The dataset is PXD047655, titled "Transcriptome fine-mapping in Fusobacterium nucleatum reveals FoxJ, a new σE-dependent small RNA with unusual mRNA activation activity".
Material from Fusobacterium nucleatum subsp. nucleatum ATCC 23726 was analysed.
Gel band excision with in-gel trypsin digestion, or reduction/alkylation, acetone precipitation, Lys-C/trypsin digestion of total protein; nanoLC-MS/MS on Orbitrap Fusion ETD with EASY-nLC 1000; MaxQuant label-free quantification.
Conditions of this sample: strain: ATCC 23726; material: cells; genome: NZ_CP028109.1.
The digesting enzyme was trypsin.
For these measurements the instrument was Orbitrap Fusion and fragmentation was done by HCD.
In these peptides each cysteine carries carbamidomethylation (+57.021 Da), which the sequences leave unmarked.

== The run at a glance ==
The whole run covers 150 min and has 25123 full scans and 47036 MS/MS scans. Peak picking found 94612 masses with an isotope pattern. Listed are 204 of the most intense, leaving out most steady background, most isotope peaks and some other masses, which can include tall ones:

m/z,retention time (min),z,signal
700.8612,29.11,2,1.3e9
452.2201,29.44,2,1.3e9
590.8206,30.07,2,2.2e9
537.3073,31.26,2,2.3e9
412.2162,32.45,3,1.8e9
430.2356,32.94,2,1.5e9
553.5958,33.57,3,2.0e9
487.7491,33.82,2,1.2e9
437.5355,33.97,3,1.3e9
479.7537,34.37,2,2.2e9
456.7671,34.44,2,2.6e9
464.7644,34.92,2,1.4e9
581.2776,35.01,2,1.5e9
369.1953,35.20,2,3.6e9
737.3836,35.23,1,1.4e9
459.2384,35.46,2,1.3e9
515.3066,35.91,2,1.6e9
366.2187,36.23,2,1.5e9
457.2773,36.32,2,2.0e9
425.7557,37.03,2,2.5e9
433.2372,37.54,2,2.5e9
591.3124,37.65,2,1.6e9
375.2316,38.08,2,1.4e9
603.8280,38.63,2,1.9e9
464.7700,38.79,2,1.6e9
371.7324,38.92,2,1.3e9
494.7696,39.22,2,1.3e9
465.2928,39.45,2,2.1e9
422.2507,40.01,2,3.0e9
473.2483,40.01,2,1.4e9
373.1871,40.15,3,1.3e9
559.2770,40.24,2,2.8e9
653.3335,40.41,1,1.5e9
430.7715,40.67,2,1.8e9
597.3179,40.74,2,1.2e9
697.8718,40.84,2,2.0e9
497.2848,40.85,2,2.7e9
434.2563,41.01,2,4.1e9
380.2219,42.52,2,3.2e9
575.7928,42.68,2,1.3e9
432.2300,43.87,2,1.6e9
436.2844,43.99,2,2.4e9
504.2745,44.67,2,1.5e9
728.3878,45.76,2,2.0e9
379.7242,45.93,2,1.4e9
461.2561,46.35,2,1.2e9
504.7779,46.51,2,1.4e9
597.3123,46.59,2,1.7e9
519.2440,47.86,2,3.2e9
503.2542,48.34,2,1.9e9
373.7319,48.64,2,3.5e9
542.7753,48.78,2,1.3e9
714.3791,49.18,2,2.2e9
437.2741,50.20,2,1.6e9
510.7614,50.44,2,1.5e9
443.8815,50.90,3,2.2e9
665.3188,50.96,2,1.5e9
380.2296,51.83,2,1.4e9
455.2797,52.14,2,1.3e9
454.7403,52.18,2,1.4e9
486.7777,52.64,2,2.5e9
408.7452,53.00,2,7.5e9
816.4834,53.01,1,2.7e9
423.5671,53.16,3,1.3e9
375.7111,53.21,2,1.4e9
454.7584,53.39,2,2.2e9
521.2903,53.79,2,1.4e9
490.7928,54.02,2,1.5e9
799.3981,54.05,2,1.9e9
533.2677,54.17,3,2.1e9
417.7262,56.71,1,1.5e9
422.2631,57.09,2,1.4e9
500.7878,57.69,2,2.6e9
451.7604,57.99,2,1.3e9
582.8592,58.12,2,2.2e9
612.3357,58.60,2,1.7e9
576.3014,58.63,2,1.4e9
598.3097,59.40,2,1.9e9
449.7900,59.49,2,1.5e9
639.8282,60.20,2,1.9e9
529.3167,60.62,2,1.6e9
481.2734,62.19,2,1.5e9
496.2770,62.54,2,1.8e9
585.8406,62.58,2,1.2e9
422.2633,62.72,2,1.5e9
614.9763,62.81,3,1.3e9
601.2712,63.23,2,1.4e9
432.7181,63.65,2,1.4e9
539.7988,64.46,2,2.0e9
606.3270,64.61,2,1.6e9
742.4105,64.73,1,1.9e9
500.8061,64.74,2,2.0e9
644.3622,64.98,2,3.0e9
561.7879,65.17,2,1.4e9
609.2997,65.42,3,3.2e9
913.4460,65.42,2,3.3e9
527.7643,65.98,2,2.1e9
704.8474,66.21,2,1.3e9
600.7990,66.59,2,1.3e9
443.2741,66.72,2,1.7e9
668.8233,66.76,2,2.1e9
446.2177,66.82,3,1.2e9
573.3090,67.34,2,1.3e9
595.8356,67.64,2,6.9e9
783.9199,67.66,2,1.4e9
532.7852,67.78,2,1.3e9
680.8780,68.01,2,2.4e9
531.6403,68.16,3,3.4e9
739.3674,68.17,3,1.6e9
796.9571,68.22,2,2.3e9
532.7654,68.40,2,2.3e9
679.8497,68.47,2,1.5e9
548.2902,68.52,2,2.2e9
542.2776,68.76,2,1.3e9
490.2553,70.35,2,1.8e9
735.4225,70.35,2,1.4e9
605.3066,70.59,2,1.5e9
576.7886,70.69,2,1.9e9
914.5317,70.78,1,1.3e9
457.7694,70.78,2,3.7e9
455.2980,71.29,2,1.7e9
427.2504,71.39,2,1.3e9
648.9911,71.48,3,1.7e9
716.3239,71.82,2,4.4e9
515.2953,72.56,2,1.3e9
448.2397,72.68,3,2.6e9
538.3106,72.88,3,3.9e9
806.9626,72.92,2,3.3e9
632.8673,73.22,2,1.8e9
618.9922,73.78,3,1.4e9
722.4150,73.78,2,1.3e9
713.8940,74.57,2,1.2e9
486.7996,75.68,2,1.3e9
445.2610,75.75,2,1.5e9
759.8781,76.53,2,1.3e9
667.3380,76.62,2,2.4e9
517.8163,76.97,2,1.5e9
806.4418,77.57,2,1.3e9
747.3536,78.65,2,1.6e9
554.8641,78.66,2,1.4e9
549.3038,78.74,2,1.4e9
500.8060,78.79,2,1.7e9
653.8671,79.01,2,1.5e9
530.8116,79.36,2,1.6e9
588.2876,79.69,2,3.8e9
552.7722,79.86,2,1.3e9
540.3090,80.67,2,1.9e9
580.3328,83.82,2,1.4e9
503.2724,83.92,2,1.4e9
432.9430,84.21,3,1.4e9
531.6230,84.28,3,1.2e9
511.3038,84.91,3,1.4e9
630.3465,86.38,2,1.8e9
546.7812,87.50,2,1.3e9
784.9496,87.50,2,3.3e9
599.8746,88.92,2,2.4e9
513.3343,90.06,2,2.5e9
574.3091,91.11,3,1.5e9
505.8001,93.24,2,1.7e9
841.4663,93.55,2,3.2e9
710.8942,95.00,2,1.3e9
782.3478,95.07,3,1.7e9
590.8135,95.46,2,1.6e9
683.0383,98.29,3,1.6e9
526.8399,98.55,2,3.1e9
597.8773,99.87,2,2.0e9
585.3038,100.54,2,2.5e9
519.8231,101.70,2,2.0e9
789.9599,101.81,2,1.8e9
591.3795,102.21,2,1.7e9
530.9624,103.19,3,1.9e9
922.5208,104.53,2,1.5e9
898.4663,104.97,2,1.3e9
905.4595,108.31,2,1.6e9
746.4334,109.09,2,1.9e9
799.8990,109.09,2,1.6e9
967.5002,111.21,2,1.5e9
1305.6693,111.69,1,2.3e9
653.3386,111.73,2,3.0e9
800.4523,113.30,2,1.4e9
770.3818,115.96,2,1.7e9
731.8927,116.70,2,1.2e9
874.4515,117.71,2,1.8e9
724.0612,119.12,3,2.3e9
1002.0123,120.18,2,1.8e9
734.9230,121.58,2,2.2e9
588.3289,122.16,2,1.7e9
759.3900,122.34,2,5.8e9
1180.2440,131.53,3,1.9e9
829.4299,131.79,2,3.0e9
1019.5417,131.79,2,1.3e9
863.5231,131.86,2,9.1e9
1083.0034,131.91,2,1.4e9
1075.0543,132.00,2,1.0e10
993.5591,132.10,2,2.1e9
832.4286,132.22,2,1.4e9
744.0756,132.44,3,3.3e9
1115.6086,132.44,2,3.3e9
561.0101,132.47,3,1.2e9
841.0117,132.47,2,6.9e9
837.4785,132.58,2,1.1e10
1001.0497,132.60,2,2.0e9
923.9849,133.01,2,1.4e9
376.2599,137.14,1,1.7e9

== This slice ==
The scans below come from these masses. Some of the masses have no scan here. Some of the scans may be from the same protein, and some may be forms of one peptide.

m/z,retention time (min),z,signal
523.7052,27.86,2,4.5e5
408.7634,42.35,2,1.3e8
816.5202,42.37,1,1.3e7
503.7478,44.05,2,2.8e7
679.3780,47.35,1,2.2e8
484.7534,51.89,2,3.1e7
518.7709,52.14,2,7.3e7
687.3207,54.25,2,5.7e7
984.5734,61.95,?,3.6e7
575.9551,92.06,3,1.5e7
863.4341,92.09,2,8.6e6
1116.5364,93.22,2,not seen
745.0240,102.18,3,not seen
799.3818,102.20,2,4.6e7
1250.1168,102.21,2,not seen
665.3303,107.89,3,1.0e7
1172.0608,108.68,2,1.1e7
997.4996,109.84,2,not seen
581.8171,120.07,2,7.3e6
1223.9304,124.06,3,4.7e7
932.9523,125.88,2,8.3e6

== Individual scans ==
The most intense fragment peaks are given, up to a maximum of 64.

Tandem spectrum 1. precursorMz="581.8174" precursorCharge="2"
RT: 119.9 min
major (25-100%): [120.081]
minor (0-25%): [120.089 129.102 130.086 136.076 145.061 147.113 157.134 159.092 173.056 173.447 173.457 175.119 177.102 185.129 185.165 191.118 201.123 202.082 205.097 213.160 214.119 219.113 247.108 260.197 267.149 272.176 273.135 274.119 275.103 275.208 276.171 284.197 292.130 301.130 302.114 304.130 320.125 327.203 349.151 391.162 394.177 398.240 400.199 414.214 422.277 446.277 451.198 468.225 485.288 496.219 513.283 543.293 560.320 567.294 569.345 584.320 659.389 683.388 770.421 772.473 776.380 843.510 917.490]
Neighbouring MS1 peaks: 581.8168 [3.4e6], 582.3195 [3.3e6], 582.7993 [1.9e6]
Best candidate: DGFALVNWLK
Confidence: low
Competing matches: DGFALVNWIK (low)
The I/L forms fit the peaks equally well.
Protein: 3-deoxy-D-manno-octulosonate 8-phosphate phosphatase, YrbI family (kdsC, D5RAY2)
Fragment annotation under the best match:
m/z 120.08: imm F
m/z 129.10: y1-H2O
m/z 130.09: y1-NH3
m/z 145.06: a2
m/z 147.11: y1
m/z 157.13: internal-AL-CO
m/z 159.09: imm W
m/z 173.06: b2
m/z 177.10: internal-GF-CO
m/z 185.13: internal-AL
m/z 185.17: internal-LV-CO
m/z 191.12: internal-FA-CO
m/z 205.10: internal-GF
m/z 213.16: internal-LV
m/z 214.12: internal-VN
m/z 219.11: internal-FA
m/z 260.20: y2
m/z 273.14: internal-NW-CO
m/z 284.20: internal-ALV
m/z 292.13: a3
m/z 301.13: internal-NW
m/z 302.11: b3-H2O
m/z 320.13: b3
m/z 327.20: internal-LVN
m/z 391.16: b4
m/z 398.24: internal-ALVN
m/z 400.20: internal-VNW
m/z 414.21: internal-NWL
m/z 446.28: y3
m/z 513.28: internal-LVNW
m/z 543.29: y4-NH3
m/z 560.32: y4
m/z 659.39: y5
m/z 772.47: y6
m/z 843.51: y7

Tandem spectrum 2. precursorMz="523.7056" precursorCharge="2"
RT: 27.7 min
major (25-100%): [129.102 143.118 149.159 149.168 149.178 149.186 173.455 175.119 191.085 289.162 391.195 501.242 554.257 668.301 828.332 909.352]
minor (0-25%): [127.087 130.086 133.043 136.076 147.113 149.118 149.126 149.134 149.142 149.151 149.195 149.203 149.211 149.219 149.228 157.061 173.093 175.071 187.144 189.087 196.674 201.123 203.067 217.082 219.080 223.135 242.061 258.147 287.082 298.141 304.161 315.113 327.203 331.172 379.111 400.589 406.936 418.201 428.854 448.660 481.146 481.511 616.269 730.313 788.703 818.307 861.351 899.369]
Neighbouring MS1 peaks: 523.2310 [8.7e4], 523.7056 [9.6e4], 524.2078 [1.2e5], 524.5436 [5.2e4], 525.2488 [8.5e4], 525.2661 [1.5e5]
Best candidate: M[Oxidation]ACNYSER
Confidence: very high
Competing matches: none
Protein: MFS transporter (HMPREF0397_1482, D5RE47)
Fragment annotation:
m/z 133.04: imm C(cam)
m/z 136.08: imm Y
m/z 175.12: y1
m/z 191.09: a2
m/z 219.08: b2
m/z 304.16: y2
m/z 315.11: b3-CH4SO
m/z 379.11: b3
m/z 391.20: y3
m/z 554.26: y4
m/z 668.30: y5
m/z 828.33: y6
m/z 899.37: y7

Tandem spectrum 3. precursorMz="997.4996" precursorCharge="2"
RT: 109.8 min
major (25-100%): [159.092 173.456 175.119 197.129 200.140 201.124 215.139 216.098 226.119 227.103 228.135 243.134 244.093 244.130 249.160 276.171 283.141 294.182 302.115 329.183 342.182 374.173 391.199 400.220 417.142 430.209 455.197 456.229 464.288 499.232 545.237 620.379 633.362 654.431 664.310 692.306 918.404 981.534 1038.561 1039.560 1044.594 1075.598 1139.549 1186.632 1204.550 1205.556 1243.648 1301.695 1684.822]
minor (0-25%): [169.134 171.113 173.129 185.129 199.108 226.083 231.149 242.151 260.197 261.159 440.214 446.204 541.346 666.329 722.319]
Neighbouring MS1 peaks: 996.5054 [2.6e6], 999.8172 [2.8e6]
Best candidate: KDWDFPEPMLNGVAVFK as its M+1 isotope
Confidence: very high
Competing matches: none
Protein: MFS transporter (HMPREF0397_1482, D5RE47)
Fragment annotation:
m/z 159.09: imm W
m/z 226.12: b2-H2O
m/z 227.10: b2-NH3
m/z 228.14: internal-GVA
m/z 244.13: b2
m/z 276.17: y2-H2O
m/z 294.18: y2
m/z 374.17: internal-FPE
m/z 417.14: internal-DWD
m/z 430.21: b3
m/z 455.20: internal-PEPM
m/z 456.23: internal-PMLN
m/z 464.29: y4
m/z 545.24: b4
m/z 620.38: y6
m/z 664.31: a5
m/z 692.31: b5
m/z 918.40: b7
m/z 1075.60: y10
m/z 1186.63: y11-H2O
m/z 1301.70: y12

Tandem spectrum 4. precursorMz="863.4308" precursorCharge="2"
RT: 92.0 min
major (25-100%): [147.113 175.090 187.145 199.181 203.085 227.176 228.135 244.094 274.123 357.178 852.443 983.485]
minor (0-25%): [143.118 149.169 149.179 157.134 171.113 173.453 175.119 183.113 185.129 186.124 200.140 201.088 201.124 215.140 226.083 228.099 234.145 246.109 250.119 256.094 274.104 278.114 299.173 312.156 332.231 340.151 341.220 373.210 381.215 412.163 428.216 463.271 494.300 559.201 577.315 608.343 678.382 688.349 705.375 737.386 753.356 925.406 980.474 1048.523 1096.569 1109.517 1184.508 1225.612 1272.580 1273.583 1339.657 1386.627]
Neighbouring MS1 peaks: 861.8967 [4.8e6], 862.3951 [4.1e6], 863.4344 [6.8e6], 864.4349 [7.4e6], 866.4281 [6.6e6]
Best candidate: AMALNEIMFQNMGKK
Confidence: very high
Competing matches: none
Protein: MFS transporter (HMPREF0397_1482, D5RE47)
Fragment annotation:
m/z 147.11: y1
m/z 175.09: a2
m/z 203.09: b2
m/z 274.12: b3
m/z 299.17: internal-ALN
m/z 332.23: y3
m/z 357.18: internal-LNE
m/z 428.22: internal-ALNE
m/z 463.27: y4
m/z 577.32: y5
m/z 688.35: y6-NH3
m/z 705.38: y6
m/z 852.44: y7
m/z 983.49: y8
m/z 1096.57: y9
m/z 1225.61: y10
m/z 1339.66: y11
Probable co-eluting peptide: IIINYENEENLFSK [z=2] - b2 227.18, y2 234.15, y3 381.22, y4 494.30, y5 608.34, y6 737.39, y8 980.47, y9 1109.52, y10 1272.58, y11 1386.63

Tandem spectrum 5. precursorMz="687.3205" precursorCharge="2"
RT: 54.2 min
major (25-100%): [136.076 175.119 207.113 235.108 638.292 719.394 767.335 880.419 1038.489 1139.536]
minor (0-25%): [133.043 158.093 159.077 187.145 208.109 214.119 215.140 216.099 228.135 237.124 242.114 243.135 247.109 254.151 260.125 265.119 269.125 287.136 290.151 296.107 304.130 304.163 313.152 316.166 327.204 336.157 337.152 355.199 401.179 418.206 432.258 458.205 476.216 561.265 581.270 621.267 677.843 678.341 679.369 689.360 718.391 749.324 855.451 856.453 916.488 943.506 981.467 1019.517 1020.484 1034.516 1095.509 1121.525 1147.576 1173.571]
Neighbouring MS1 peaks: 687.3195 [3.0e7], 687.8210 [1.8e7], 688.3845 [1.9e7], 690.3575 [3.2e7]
Best candidate: AYTGTLEGYNER
Confidence: very high
Competing matches: none
Protein: MORN repeat protein (HMPREF0397_1519, D5RE84)
Fragment annotation:
m/z 136.08: imm Y
m/z 158.09: y1-NH3
m/z 159.08: internal-TG
m/z 175.12: y1
m/z 187.15: internal-TL-CO
m/z 207.11: a2
m/z 215.14: internal-TL
m/z 235.11: b2
m/z 237.12: internal-YT-CO
m/z 242.11: internal-TGT-H2O
m/z 243.14: internal-LE
m/z 247.11: internal-YT-H2O
m/z 260.13: internal-TGT
m/z 265.12: internal-YT
m/z 287.14: y2-NH3
m/z 304.16: y2
m/z 336.16: b3
m/z 401.18: y3-NH3
m/z 418.21: y3
m/z 476.22: b5-H2O
m/z 561.27: y10-H2O^2
m/z 581.27: y4
m/z 621.27: y5-NH3
m/z 638.29: y5
m/z 749.32: y6-H2O
m/z 767.34: y6
m/z 880.42: y7
m/z 981.47: y8
m/z 1020.48: y9-H2O
m/z 1038.49: y9
m/z 1121.53: y10-H2O
m/z 1139.54: y10

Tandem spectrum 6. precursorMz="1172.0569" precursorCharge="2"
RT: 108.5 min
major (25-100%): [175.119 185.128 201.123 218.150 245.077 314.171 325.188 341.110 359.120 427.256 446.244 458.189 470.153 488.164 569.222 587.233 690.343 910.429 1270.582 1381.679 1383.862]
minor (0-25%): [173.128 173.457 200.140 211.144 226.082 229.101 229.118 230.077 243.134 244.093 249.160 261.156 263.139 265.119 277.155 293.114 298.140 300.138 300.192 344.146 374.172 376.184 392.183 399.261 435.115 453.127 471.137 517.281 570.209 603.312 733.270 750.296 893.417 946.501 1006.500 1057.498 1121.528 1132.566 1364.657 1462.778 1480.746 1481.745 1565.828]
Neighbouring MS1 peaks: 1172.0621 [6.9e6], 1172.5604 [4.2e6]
Best candidate: ENDEVYIVPLNFGYSNIDNK
Confidence: very high
Competing matches: none
Protein: MFS transporter (HMPREF0397_1482, D5RE47)
Fragment annotation:
m/z 226.08: b2-H2O
m/z 244.09: b2
m/z 261.16: y2
m/z 325.19: internal-PLN
m/z 341.11: b3-H2O
m/z 344.15: internal-DEV
m/z 359.12: b3
m/z 374.17: internal-EVY-H2O
m/z 376.18: y3
m/z 392.18: internal-EVY
m/z 458.19: internal-NDEV
m/z 470.15: b4-H2O
m/z 471.14: b4-NH3
m/z 488.16: b4
m/z 569.22: b5-H2O
m/z 570.21: b5-NH3
m/z 587.23: b5
m/z 603.31: y5
m/z 690.34: y6
m/z 733.27: b6-NH3
m/z 750.30: b6
m/z 910.43: y8
m/z 1057.50: y9
m/z 1364.66: y12-NH3
m/z 1381.68: y12
m/z 1480.75: y13
m/z 1481.75: y13+i

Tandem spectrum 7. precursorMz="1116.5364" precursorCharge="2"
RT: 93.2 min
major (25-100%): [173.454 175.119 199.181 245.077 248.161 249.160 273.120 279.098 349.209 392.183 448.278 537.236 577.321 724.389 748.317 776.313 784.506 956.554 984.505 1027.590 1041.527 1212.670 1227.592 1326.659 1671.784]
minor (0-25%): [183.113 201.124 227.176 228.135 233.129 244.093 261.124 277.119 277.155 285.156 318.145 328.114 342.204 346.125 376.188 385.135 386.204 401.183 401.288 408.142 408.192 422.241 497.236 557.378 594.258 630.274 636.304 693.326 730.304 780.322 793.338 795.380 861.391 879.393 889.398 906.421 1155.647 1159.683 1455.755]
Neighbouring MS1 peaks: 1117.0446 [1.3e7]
Best candidate: LYDETGNLVGEGPYFEVTTK
Confidence: very high
Competing matches: none
Protein: MORN repeat protein (HMPREF0397_1519, D5RE84)
Fragment annotation:
m/z 244.09: internal-GEG
m/z 248.16: y2
m/z 249.16: a2
m/z 273.12: internal-TGN
m/z 277.16: b2
m/z 285.16: internal-GNL
m/z 318.15: internal-GPY
m/z 328.11: internal-DET-H2O
m/z 346.13: internal-DET
m/z 349.21: y3
m/z 376.19: internal-FEV
m/z 386.20: internal-TGNL
m/z 392.18: b3
m/z 408.14: internal-YDE
m/z 408.19: internal-PYF
m/z 448.28: y4
m/z 537.24: internal-PYFE
m/z 577.32: y5
m/z 636.30: internal-PYFEV
m/z 724.39: y6
m/z 776.31: b7-NH3
m/z 793.34: b7
m/z 889.40: b8-NH3
m/z 906.42: b8
m/z 984.51: y8
m/z 1041.53: y9
m/z 1227.59: y11
m/z 1326.66: y12

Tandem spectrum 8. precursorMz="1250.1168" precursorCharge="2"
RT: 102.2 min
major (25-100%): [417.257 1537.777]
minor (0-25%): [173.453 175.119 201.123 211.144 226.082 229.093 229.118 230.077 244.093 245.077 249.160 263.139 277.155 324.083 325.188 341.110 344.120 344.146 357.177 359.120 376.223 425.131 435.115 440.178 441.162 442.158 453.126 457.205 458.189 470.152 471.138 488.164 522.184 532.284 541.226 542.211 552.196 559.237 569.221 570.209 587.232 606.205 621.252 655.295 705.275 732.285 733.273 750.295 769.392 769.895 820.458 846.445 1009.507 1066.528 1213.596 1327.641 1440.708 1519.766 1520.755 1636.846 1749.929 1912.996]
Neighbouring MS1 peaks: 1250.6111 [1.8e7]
Compared with scan 6, this peptide measures about 156.12 Da heavier. Shared peaks include scan 6's b2, b3, b4, b5 and b6. Moved by the same mass: that scan's y6 to 846.45 (y7 here), y8 to 1066.53 (y9 here), y9 to 1213.60 (y10 here), y12 to 1537.78 (y13 here), y13 to 1636.85 (y14 here).
Best candidate: ENDEVYIVPLNFGYSNIDNKR
Confidence: very high
Competing matches: none
Protein: MFS transporter (HMPREF0397_1482, D5RE47)
Fragment annotation:
m/z 175.12: y1
m/z 201.12: internal-EV-CO
m/z 211.14: internal-PL
m/z 226.08: b2-H2O
m/z 229.12: internal-EV
m/z 230.08: internal-ND
m/z 244.09: b2
m/z 245.08: internal-DE
m/z 249.16: internal-YI-CO
m/z 263.14: internal-VY
m/z 277.16: internal-YI
m/z 325.19: internal-PLN
m/z 341.11: b3-H2O
m/z 344.15: internal-DEV
m/z 359.12: b3
m/z 376.22: internal-VYI
m/z 417.26: y3
m/z 457.21: internal-NIDN
m/z 458.19: internal-NDEV
m/z 470.15: b4-H2O
m/z 471.14: b4-NH3
m/z 488.16: b4
m/z 532.28: y4
m/z 559.24: a5
m/z 569.22: b5-H2O
m/z 570.21: b5-NH3
m/z 587.23: b5
m/z 732.29: b6-H2O
m/z 733.27: b6-NH3
m/z 750.30: b6
m/z 769.39: y13^2
m/z 769.90: y13^2+i
m/z 846.45: y7
m/z 1009.51: y8
m/z 1066.53: y9
m/z 1213.60: y10
m/z 1327.64: y11
m/z 1519.77: y13-H2O
m/z 1520.76: y13-NH3
m/z 1537.78: y13
m/z 1636.85: y14
m/z 1749.93: y15
m/z 1913.00: y16

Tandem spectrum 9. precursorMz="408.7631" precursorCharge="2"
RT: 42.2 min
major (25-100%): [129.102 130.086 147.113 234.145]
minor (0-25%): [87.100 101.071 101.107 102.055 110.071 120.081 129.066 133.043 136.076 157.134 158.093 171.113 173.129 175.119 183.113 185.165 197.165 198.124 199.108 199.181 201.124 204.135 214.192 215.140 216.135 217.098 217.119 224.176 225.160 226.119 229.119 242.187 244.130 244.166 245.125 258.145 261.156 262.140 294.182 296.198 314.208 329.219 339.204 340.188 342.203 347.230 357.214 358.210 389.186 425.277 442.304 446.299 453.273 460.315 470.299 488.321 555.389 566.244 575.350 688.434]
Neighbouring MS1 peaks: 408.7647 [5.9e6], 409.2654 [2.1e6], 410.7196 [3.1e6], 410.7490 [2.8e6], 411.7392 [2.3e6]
Best candidate: KIDLISK
Confidence: high
Competing matches: KLDILSK (very low)
The I/L forms fit the peaks equally well.
Protein: MFS transporter (HMPREF0397_1482, D5RE47)
Fragment annotation under the best match:
m/z 101.11: a1
m/z 129.10: y1-H2O
m/z 130.09: y1-NH3
m/z 147.11: y1
m/z 173.13: internal-IS-CO
m/z 183.11: internal-IS-H2O
m/z 201.12: internal-IS
m/z 214.19: a2
m/z 216.14: y2-H2O
m/z 217.12: y2-NH3
m/z 224.18: b2-H2O
m/z 225.16: b2-NH3
m/z 229.12: internal-ID
m/z 234.15: y2
m/z 242.19: b2
m/z 296.20: internal-LIS-H2O
m/z 314.21: internal-LIS
m/z 329.22: a3
m/z 339.20: b3-H2O
m/z 340.19: b3-NH3
m/z 342.20: internal-IDL
m/z 347.23: y3
m/z 357.21: b3
m/z 442.30: y4-H2O
m/z 453.27: b4-NH3
m/z 460.32: y4
m/z 470.30: b4

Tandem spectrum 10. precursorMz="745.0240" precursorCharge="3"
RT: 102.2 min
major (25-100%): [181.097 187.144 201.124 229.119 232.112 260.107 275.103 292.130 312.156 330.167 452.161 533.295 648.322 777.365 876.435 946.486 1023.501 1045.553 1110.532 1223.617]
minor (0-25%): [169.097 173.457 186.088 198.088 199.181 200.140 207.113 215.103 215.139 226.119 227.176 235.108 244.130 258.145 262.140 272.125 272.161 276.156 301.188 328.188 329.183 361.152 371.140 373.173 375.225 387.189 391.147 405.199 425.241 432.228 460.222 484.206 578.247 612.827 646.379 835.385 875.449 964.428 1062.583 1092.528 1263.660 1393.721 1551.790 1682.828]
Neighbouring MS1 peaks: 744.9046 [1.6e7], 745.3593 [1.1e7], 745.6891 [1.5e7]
Best candidate: YQCVMGTGLISFVEDKEEK
Confidence: very high
Competing matches: none
Protein: MFS transporter (HMPREF0397_1482, D5RE47)
Fragment annotation:
m/z 258.15: y2-H2O
m/z 272.16: internal-TGL
m/z 275.10: b2-NH3
m/z 276.16: y2
m/z 292.13: b2
m/z 329.18: internal-GTGL
m/z 373.17: internal-EDK
m/z 387.19: y3-H2O
m/z 391.15: internal-CVM
m/z 405.20: y3
m/z 452.16: b3
m/z 533.30: y4
m/z 648.32: y5
m/z 777.37: y6
m/z 876.44: y7
m/z 1023.50: y8
m/z 1092.53: y9-H2O
m/z 1110.53: y9
m/z 1223.62: y10
m/z 1393.72: y12
m/z 1551.79: y14
m/z 1682.83: y15

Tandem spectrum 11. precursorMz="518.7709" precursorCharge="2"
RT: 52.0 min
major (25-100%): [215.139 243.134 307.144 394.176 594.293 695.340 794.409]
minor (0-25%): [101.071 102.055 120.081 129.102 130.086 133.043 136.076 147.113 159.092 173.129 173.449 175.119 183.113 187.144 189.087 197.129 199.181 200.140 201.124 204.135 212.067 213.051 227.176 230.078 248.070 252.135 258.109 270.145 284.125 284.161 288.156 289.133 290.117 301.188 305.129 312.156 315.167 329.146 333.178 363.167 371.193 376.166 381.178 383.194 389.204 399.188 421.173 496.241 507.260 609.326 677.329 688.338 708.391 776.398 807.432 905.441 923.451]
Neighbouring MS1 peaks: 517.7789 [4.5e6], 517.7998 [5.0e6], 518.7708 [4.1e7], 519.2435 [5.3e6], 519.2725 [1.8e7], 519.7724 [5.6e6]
Best candidate: IEVTSLSCK
Confidence: very high
Competing matches: none
Protein: MFS transporter (HMPREF0397_1482, D5RE47)
Fragment annotation:
m/z 102.06: imm E
m/z 129.10: y1-H2O
m/z 130.09: y1-NH3
m/z 133.04: imm C(cam)
m/z 147.11: y1
m/z 173.13: internal-VT-CO
m/z 183.11: internal-VT-H2O
m/z 189.09: internal-TS
m/z 201.12: internal-VT
m/z 215.14: a2
m/z 243.13: b2
m/z 248.07: internal-SC
m/z 270.15: internal-VTS-H2O
m/z 288.16: internal-VTS
m/z 289.13: y5-NH3^2
m/z 290.12: y2-NH3
m/z 307.14: y2
m/z 376.17: y3-H2O
m/z 389.20: internal-TSLS
m/z 394.18: y3
m/z 507.26: y4
m/z 594.29: y5
m/z 677.33: y6-H2O
m/z 695.34: y6
m/z 776.40: y7-H2O
m/z 794.41: y7
m/z 905.44: y8-H2O
m/z 923.45: y8

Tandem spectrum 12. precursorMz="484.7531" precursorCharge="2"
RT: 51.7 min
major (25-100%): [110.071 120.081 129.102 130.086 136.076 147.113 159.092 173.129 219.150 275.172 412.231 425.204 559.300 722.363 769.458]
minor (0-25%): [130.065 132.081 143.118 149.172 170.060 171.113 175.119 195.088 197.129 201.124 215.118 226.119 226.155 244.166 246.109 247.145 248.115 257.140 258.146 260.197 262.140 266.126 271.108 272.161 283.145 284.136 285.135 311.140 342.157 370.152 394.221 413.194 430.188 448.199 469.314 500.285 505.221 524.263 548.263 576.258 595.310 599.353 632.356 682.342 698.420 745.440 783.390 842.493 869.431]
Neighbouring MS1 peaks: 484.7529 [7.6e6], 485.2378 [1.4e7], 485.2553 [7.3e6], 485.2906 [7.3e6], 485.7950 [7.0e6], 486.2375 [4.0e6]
Best candidate: VFYFHGAK
Confidence: very high
Competing matches: none
Protein: MFS transporter (HMPREF0397_1482, D5RE47)
Fragment annotation:
m/z 110.07: imm H
m/z 120.08: imm F
m/z 129.10: y1-H2O
m/z 130.09: y1-NH3
m/z 136.08: imm Y
m/z 147.11: y1
m/z 195.09: internal-HG
m/z 201.12: y2-NH3
m/z 219.15: a2
m/z 247.15: b2
m/z 257.14: internal-FH-CO
m/z 258.15: y3-NH3
m/z 266.13: internal-HGA
m/z 275.17: y3
m/z 283.15: internal-FY-CO
m/z 285.14: internal-FH
m/z 311.14: internal-FY
m/z 342.16: internal-FHG
m/z 394.22: y4-H2O
m/z 412.23: y4
m/z 413.19: internal-FHGA
m/z 448.20: internal-YFH
m/z 505.22: internal-YFHG
m/z 559.30: y5
m/z 722.36: y6
m/z 869.43: y7
Probable co-eluting peptide: TVAVVPVER [z=2] - y1 175.12, b3 272.16, y4 500.29, y5 599.35, y6 698.42, y7 769.46

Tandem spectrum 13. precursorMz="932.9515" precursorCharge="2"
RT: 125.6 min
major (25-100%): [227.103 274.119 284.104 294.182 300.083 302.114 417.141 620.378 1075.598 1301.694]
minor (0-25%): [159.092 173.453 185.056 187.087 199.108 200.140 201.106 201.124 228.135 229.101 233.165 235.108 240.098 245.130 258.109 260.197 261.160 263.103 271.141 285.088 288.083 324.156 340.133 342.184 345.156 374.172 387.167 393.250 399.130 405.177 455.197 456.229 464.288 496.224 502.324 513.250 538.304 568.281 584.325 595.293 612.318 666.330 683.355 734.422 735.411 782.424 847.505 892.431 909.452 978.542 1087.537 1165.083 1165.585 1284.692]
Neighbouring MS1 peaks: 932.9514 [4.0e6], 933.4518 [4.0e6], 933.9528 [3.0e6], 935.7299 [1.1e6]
Best candidate: DWDFPEPMLNGVAVFK
Confidence: very high
Competing matches: none
Protein: MFS transporter (HMPREF0397_1482, D5RE47)
Fragment annotation:
m/z 159.09: imm W
m/z 199.11: internal-PE-CO
m/z 200.14: internal-LN-CO
m/z 201.11: internal-PM-CO
m/z 227.10: internal-PE
m/z 228.14: internal-LN
m/z 229.10: internal-PM
m/z 235.11: internal-DF-CO
m/z 245.13: internal-FP
m/z 263.10: internal-DF
m/z 271.14: internal-NGV
m/z 274.12: a2
m/z 284.10: b2-H2O
m/z 294.18: y2
m/z 302.11: b2
m/z 324.16: internal-PEP
m/z 342.18: internal-PML
m/z 374.17: internal-FPE
m/z 393.25: y3
m/z 399.13: b3-H2O
m/z 417.14: b3
m/z 455.20: internal-PEPM
m/z 456.23: internal-PMLN
m/z 464.29: y4
m/z 513.25: internal-PMLNG
m/z 538.30: y10^2
m/z 568.28: internal-PEPML
m/z 612.32: internal-PMLNGV
m/z 620.38: y6
m/z 734.42: y7
m/z 847.51: y8
m/z 978.54: y9
m/z 1075.60: y10
m/z 1301.69: y12

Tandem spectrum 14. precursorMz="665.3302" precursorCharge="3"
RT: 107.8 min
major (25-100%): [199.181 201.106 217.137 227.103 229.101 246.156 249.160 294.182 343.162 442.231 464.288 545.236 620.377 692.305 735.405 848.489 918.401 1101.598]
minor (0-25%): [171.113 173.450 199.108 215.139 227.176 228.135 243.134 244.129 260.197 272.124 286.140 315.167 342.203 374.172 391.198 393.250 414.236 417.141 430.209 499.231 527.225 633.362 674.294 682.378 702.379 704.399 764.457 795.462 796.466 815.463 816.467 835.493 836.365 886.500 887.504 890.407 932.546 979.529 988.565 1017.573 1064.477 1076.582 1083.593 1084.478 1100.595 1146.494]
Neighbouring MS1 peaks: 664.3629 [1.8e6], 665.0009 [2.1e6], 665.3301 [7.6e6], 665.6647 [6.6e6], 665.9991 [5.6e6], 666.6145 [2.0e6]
Against scan 13, the neutral mass is about 129.08 Da heavier. Recurring here: scan 13's y2, y3, y4 and y6.
Best candidate: KDWDFPEPMLN[Deamidated]GVAVFK
Confidence: very high
Competing matches: none
Protein: MFS transporter (HMPREF0397_1482, D5RE47)
Fragment annotation:
m/z 171.11: internal-VA
m/z 201.11: internal-PM-CO
m/z 227.10: b2-NH3
m/z 228.14: internal-GVA
m/z 229.10: internal-PM
m/z 244.13: b2
m/z 272.12: internal-N[Deamidated]GV
m/z 286.14: internal-LN[Deamidated]G
m/z 294.18: y2
m/z 343.16: internal-N[Deamidated]GVA
m/z 374.17: internal-FPE
m/z 393.25: y3
m/z 417.14: internal-DWD
m/z 430.21: b3
m/z 464.29: y4
m/z 527.23: b4-H2O
m/z 545.24: b4
m/z 620.38: y6
m/z 674.29: b5-H2O
m/z 692.31: b5
m/z 735.41: y7
m/z 848.49: y8
m/z 890.41: a7
m/z 918.40: b7
m/z 979.53: y9
m/z 1076.58: y10
m/z 1146.49: b9

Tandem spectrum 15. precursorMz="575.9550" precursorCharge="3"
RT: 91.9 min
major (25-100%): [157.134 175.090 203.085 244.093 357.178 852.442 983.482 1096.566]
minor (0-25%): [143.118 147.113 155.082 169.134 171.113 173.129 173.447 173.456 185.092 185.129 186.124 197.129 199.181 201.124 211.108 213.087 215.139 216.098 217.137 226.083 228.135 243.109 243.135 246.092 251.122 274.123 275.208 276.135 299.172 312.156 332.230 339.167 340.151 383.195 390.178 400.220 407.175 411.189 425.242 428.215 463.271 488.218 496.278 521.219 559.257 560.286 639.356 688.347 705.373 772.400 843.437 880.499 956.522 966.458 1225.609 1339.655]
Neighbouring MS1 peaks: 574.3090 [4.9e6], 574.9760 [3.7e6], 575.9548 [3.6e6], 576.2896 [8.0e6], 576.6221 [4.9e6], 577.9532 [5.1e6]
The same neutral mass as scan 4, in a different charge state and at about the same time. The peaks in common include scan 4's y3, y4, y6, y7, y8, y9, y10 and y11.
Best candidate: AMALNEIMFQNMGKK
Confidence: very high
Competing matches: none
Protein: MFS transporter (HMPREF0397_1482, D5RE47)
Fragment annotation:
m/z 147.11: y1
m/z 157.13: internal-AL-CO
m/z 175.09: a2
m/z 185.13: internal-AL
m/z 186.12: internal-GK
m/z 203.09: b2
m/z 215.14: internal-EI-CO
m/z 216.10: internal-NE-CO
m/z 226.08: internal-NE-H2O
m/z 228.14: internal-LN
m/z 243.11: internal-QN
m/z 243.14: internal-EI
m/z 244.09: internal-NE
m/z 246.09: internal-NM
m/z 274.12: b3
m/z 275.21: y2
m/z 276.14: internal-FQ
m/z 299.17: internal-ALN
m/z 332.23: y3
m/z 339.17: internal-LNE-H2O
m/z 357.18: internal-LNE
m/z 390.18: internal-FQN
m/z 407.18: internal-MFQ
m/z 428.22: internal-ALNE
m/z 463.27: y4
m/z 488.22: internal-NEIM
m/z 521.22: internal-MFQN
m/z 560.29: y5-NH3
m/z 688.35: y6-NH3
m/z 705.37: y6
m/z 852.44: y7
m/z 966.46: y8-NH3
m/z 983.48: y8
m/z 1096.57: y9
m/z 1225.61: y10
m/z 1339.66: y11

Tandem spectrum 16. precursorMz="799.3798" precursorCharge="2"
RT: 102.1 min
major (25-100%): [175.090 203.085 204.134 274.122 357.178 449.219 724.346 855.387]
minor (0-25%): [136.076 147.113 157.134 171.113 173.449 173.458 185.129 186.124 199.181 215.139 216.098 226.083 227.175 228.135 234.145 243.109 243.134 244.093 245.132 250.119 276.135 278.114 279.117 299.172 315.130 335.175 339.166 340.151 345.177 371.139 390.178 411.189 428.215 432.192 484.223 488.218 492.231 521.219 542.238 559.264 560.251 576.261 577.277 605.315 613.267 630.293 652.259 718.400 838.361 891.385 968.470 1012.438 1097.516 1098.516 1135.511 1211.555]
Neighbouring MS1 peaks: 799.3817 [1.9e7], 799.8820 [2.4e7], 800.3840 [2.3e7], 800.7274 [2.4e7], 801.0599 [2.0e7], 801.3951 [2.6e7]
Compared with scan 15, this peptide measures about 128.10 Da lighter. Shared peaks include scan 15's b2, b3 and y1. Moved by the same mass: scan 15's y3 to 204.13 (y2 here), y4 to 335.18 (y3 here), y6 to 577.28 (y5 here), y7 to 724.35 (y6 here), y8 to 855.39 (y7 here).
Best candidate: AMALNEIMFQNMGK
Confidence: very high
Competing matches: none
Protein: MFS transporter (HMPREF0397_1482, D5RE47)
Fragment annotation:
m/z 147.11: y1
m/z 157.13: internal-AL-CO
m/z 175.09: a2
m/z 185.13: internal-AL
m/z 186.12: y2-H2O
m/z 203.09: b2
m/z 204.13: y2
m/z 215.14: internal-EI-CO
m/z 216.10: internal-NE-CO
m/z 226.08: internal-NE-H2O
m/z 228.14: internal-LN
m/z 243.11: internal-QN
m/z 243.13: internal-EI
m/z 244.09: internal-NE
m/z 245.13: internal-IM
m/z 274.12: b3
m/z 276.14: internal-FQ
m/z 279.12: internal-MF
m/z 299.17: internal-ALN
m/z 335.18: y3
m/z 339.17: internal-LNE-H2O
m/z 357.18: internal-LNE
m/z 390.18: internal-FQN
m/z 428.22: internal-ALNE
m/z 432.19: y4-NH3
m/z 449.22: y4
m/z 484.22: b5-NH3
m/z 488.22: internal-NEIM
m/z 521.22: internal-MFQN
m/z 560.25: y5-NH3
m/z 577.28: y5
m/z 613.27: b6-NH3
m/z 630.29: b6
m/z 724.35: y6
m/z 838.36: y7-NH3
m/z 855.39: y7
m/z 968.47: y8
m/z 1097.52: y9
m/z 1098.52: y9+i
m/z 1211.56: y10

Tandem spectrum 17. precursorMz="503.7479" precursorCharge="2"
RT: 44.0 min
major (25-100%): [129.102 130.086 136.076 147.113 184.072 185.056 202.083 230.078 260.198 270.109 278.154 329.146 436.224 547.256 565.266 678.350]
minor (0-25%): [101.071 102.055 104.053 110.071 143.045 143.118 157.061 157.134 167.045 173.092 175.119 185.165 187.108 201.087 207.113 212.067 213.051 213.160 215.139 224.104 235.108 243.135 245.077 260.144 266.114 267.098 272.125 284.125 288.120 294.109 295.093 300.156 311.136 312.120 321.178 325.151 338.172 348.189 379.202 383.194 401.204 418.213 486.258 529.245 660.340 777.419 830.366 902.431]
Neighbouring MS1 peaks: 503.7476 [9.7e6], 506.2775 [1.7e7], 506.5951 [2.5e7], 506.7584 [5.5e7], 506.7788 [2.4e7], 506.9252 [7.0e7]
Best candidate: NDVIEGTMK
Confidence: very high
Competing matches: none
Protein: MORN repeat protein (HMPREF0397_1519, D5RE84)
Fragment annotation:
m/z 102.06: imm E
m/z 104.05: imm M
m/z 129.10: y1-H2O
m/z 130.09: y1-NH3
m/z 147.11: y1
m/z 185.17: internal-VI-CO
m/z 202.08: a2
m/z 212.07: b2-H2O
m/z 213.05: b2-NH3
m/z 213.16: internal-VI
m/z 215.14: internal-IE-CO
m/z 230.08: b2
m/z 243.14: internal-IE
m/z 260.14: y2-H2O
m/z 270.11: internal-EGT-H2O
m/z 278.15: y2
m/z 288.12: internal-EGT
m/z 300.16: internal-IEG
m/z 311.14: b3-H2O
m/z 312.12: b3-NH3
m/z 329.15: b3
m/z 379.20: y3
m/z 401.20: internal-IEGT
m/z 418.21: y4-H2O
m/z 436.22: y4
m/z 547.26: y5-H2O
m/z 565.27: y5
m/z 660.34: y6-H2O
m/z 678.35: y6
m/z 777.42: y7

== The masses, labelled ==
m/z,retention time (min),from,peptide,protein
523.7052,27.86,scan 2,M[Oxidation]ACNYSER,MFS transporter (D5RE47)
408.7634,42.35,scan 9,KIDLISK,MFS transporter (D5RE47)
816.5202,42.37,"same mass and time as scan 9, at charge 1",KIDLISK,MFS transporter (D5RE47)
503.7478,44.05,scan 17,NDVIEGTMK,MORN repeat protein (D5RE84)
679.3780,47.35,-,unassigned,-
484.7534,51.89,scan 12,VFYFHGAK,MFS transporter (D5RE47)
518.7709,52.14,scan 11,IEVTSLSCK,MFS transporter (D5RE47)
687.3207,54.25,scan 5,AYTGTLEGYNER,MORN repeat protein (D5RE84)
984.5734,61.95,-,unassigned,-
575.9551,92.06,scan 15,AMALNEIMFQNMGKK,MFS transporter (D5RE47)
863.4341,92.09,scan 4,AMALNEIMFQNMGKK,MFS transporter (D5RE47)
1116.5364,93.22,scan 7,LYDETGNLVGEGPYFEVTTK,MORN repeat protein (D5RE84)
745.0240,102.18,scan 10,YQCVMGTGLISFVEDKEEK,MFS transporter (D5RE47)
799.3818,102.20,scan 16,AMALNEIMFQNMGK,MFS transporter (D5RE47)
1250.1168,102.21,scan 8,ENDEVYIVPLNFGYSNIDNKR,MFS transporter (D5RE47)
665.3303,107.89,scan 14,KDWDFPEPMLN[Deamidated]GVAVFK,MFS transporter (D5RE47)
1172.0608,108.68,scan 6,ENDEVYIVPLNFGYSNIDNK,MFS transporter (D5RE47)
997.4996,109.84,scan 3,KDWDFPEPMLNGVAVFK as its M+1 isotope,MFS transporter (D5RE47)
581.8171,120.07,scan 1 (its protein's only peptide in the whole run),DGFALVNWLK (I or L uncertain),kdsC (rests on one peptide)
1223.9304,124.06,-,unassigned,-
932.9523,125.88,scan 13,DWDFPEPMLNGVAVFK,MFS transporter (D5RE47)

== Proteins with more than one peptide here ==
- Scans 2, 3, 4, 6, 8, 9, 10, 11, 12, 13, 14, 15 and 16: 11 peptides of MFS transporter (HMPREF0397_1482, D5RE47). These scans cover residues 32-60, 64-70 and 89-155 of its 158 residues.
- Scans 5, 7 and 17: 3 peptides of MORN repeat protein (HMPREF0397_1519, D5RE84). These scans cover residues 43-54, 113-121 and 170-189 of its 189 residues.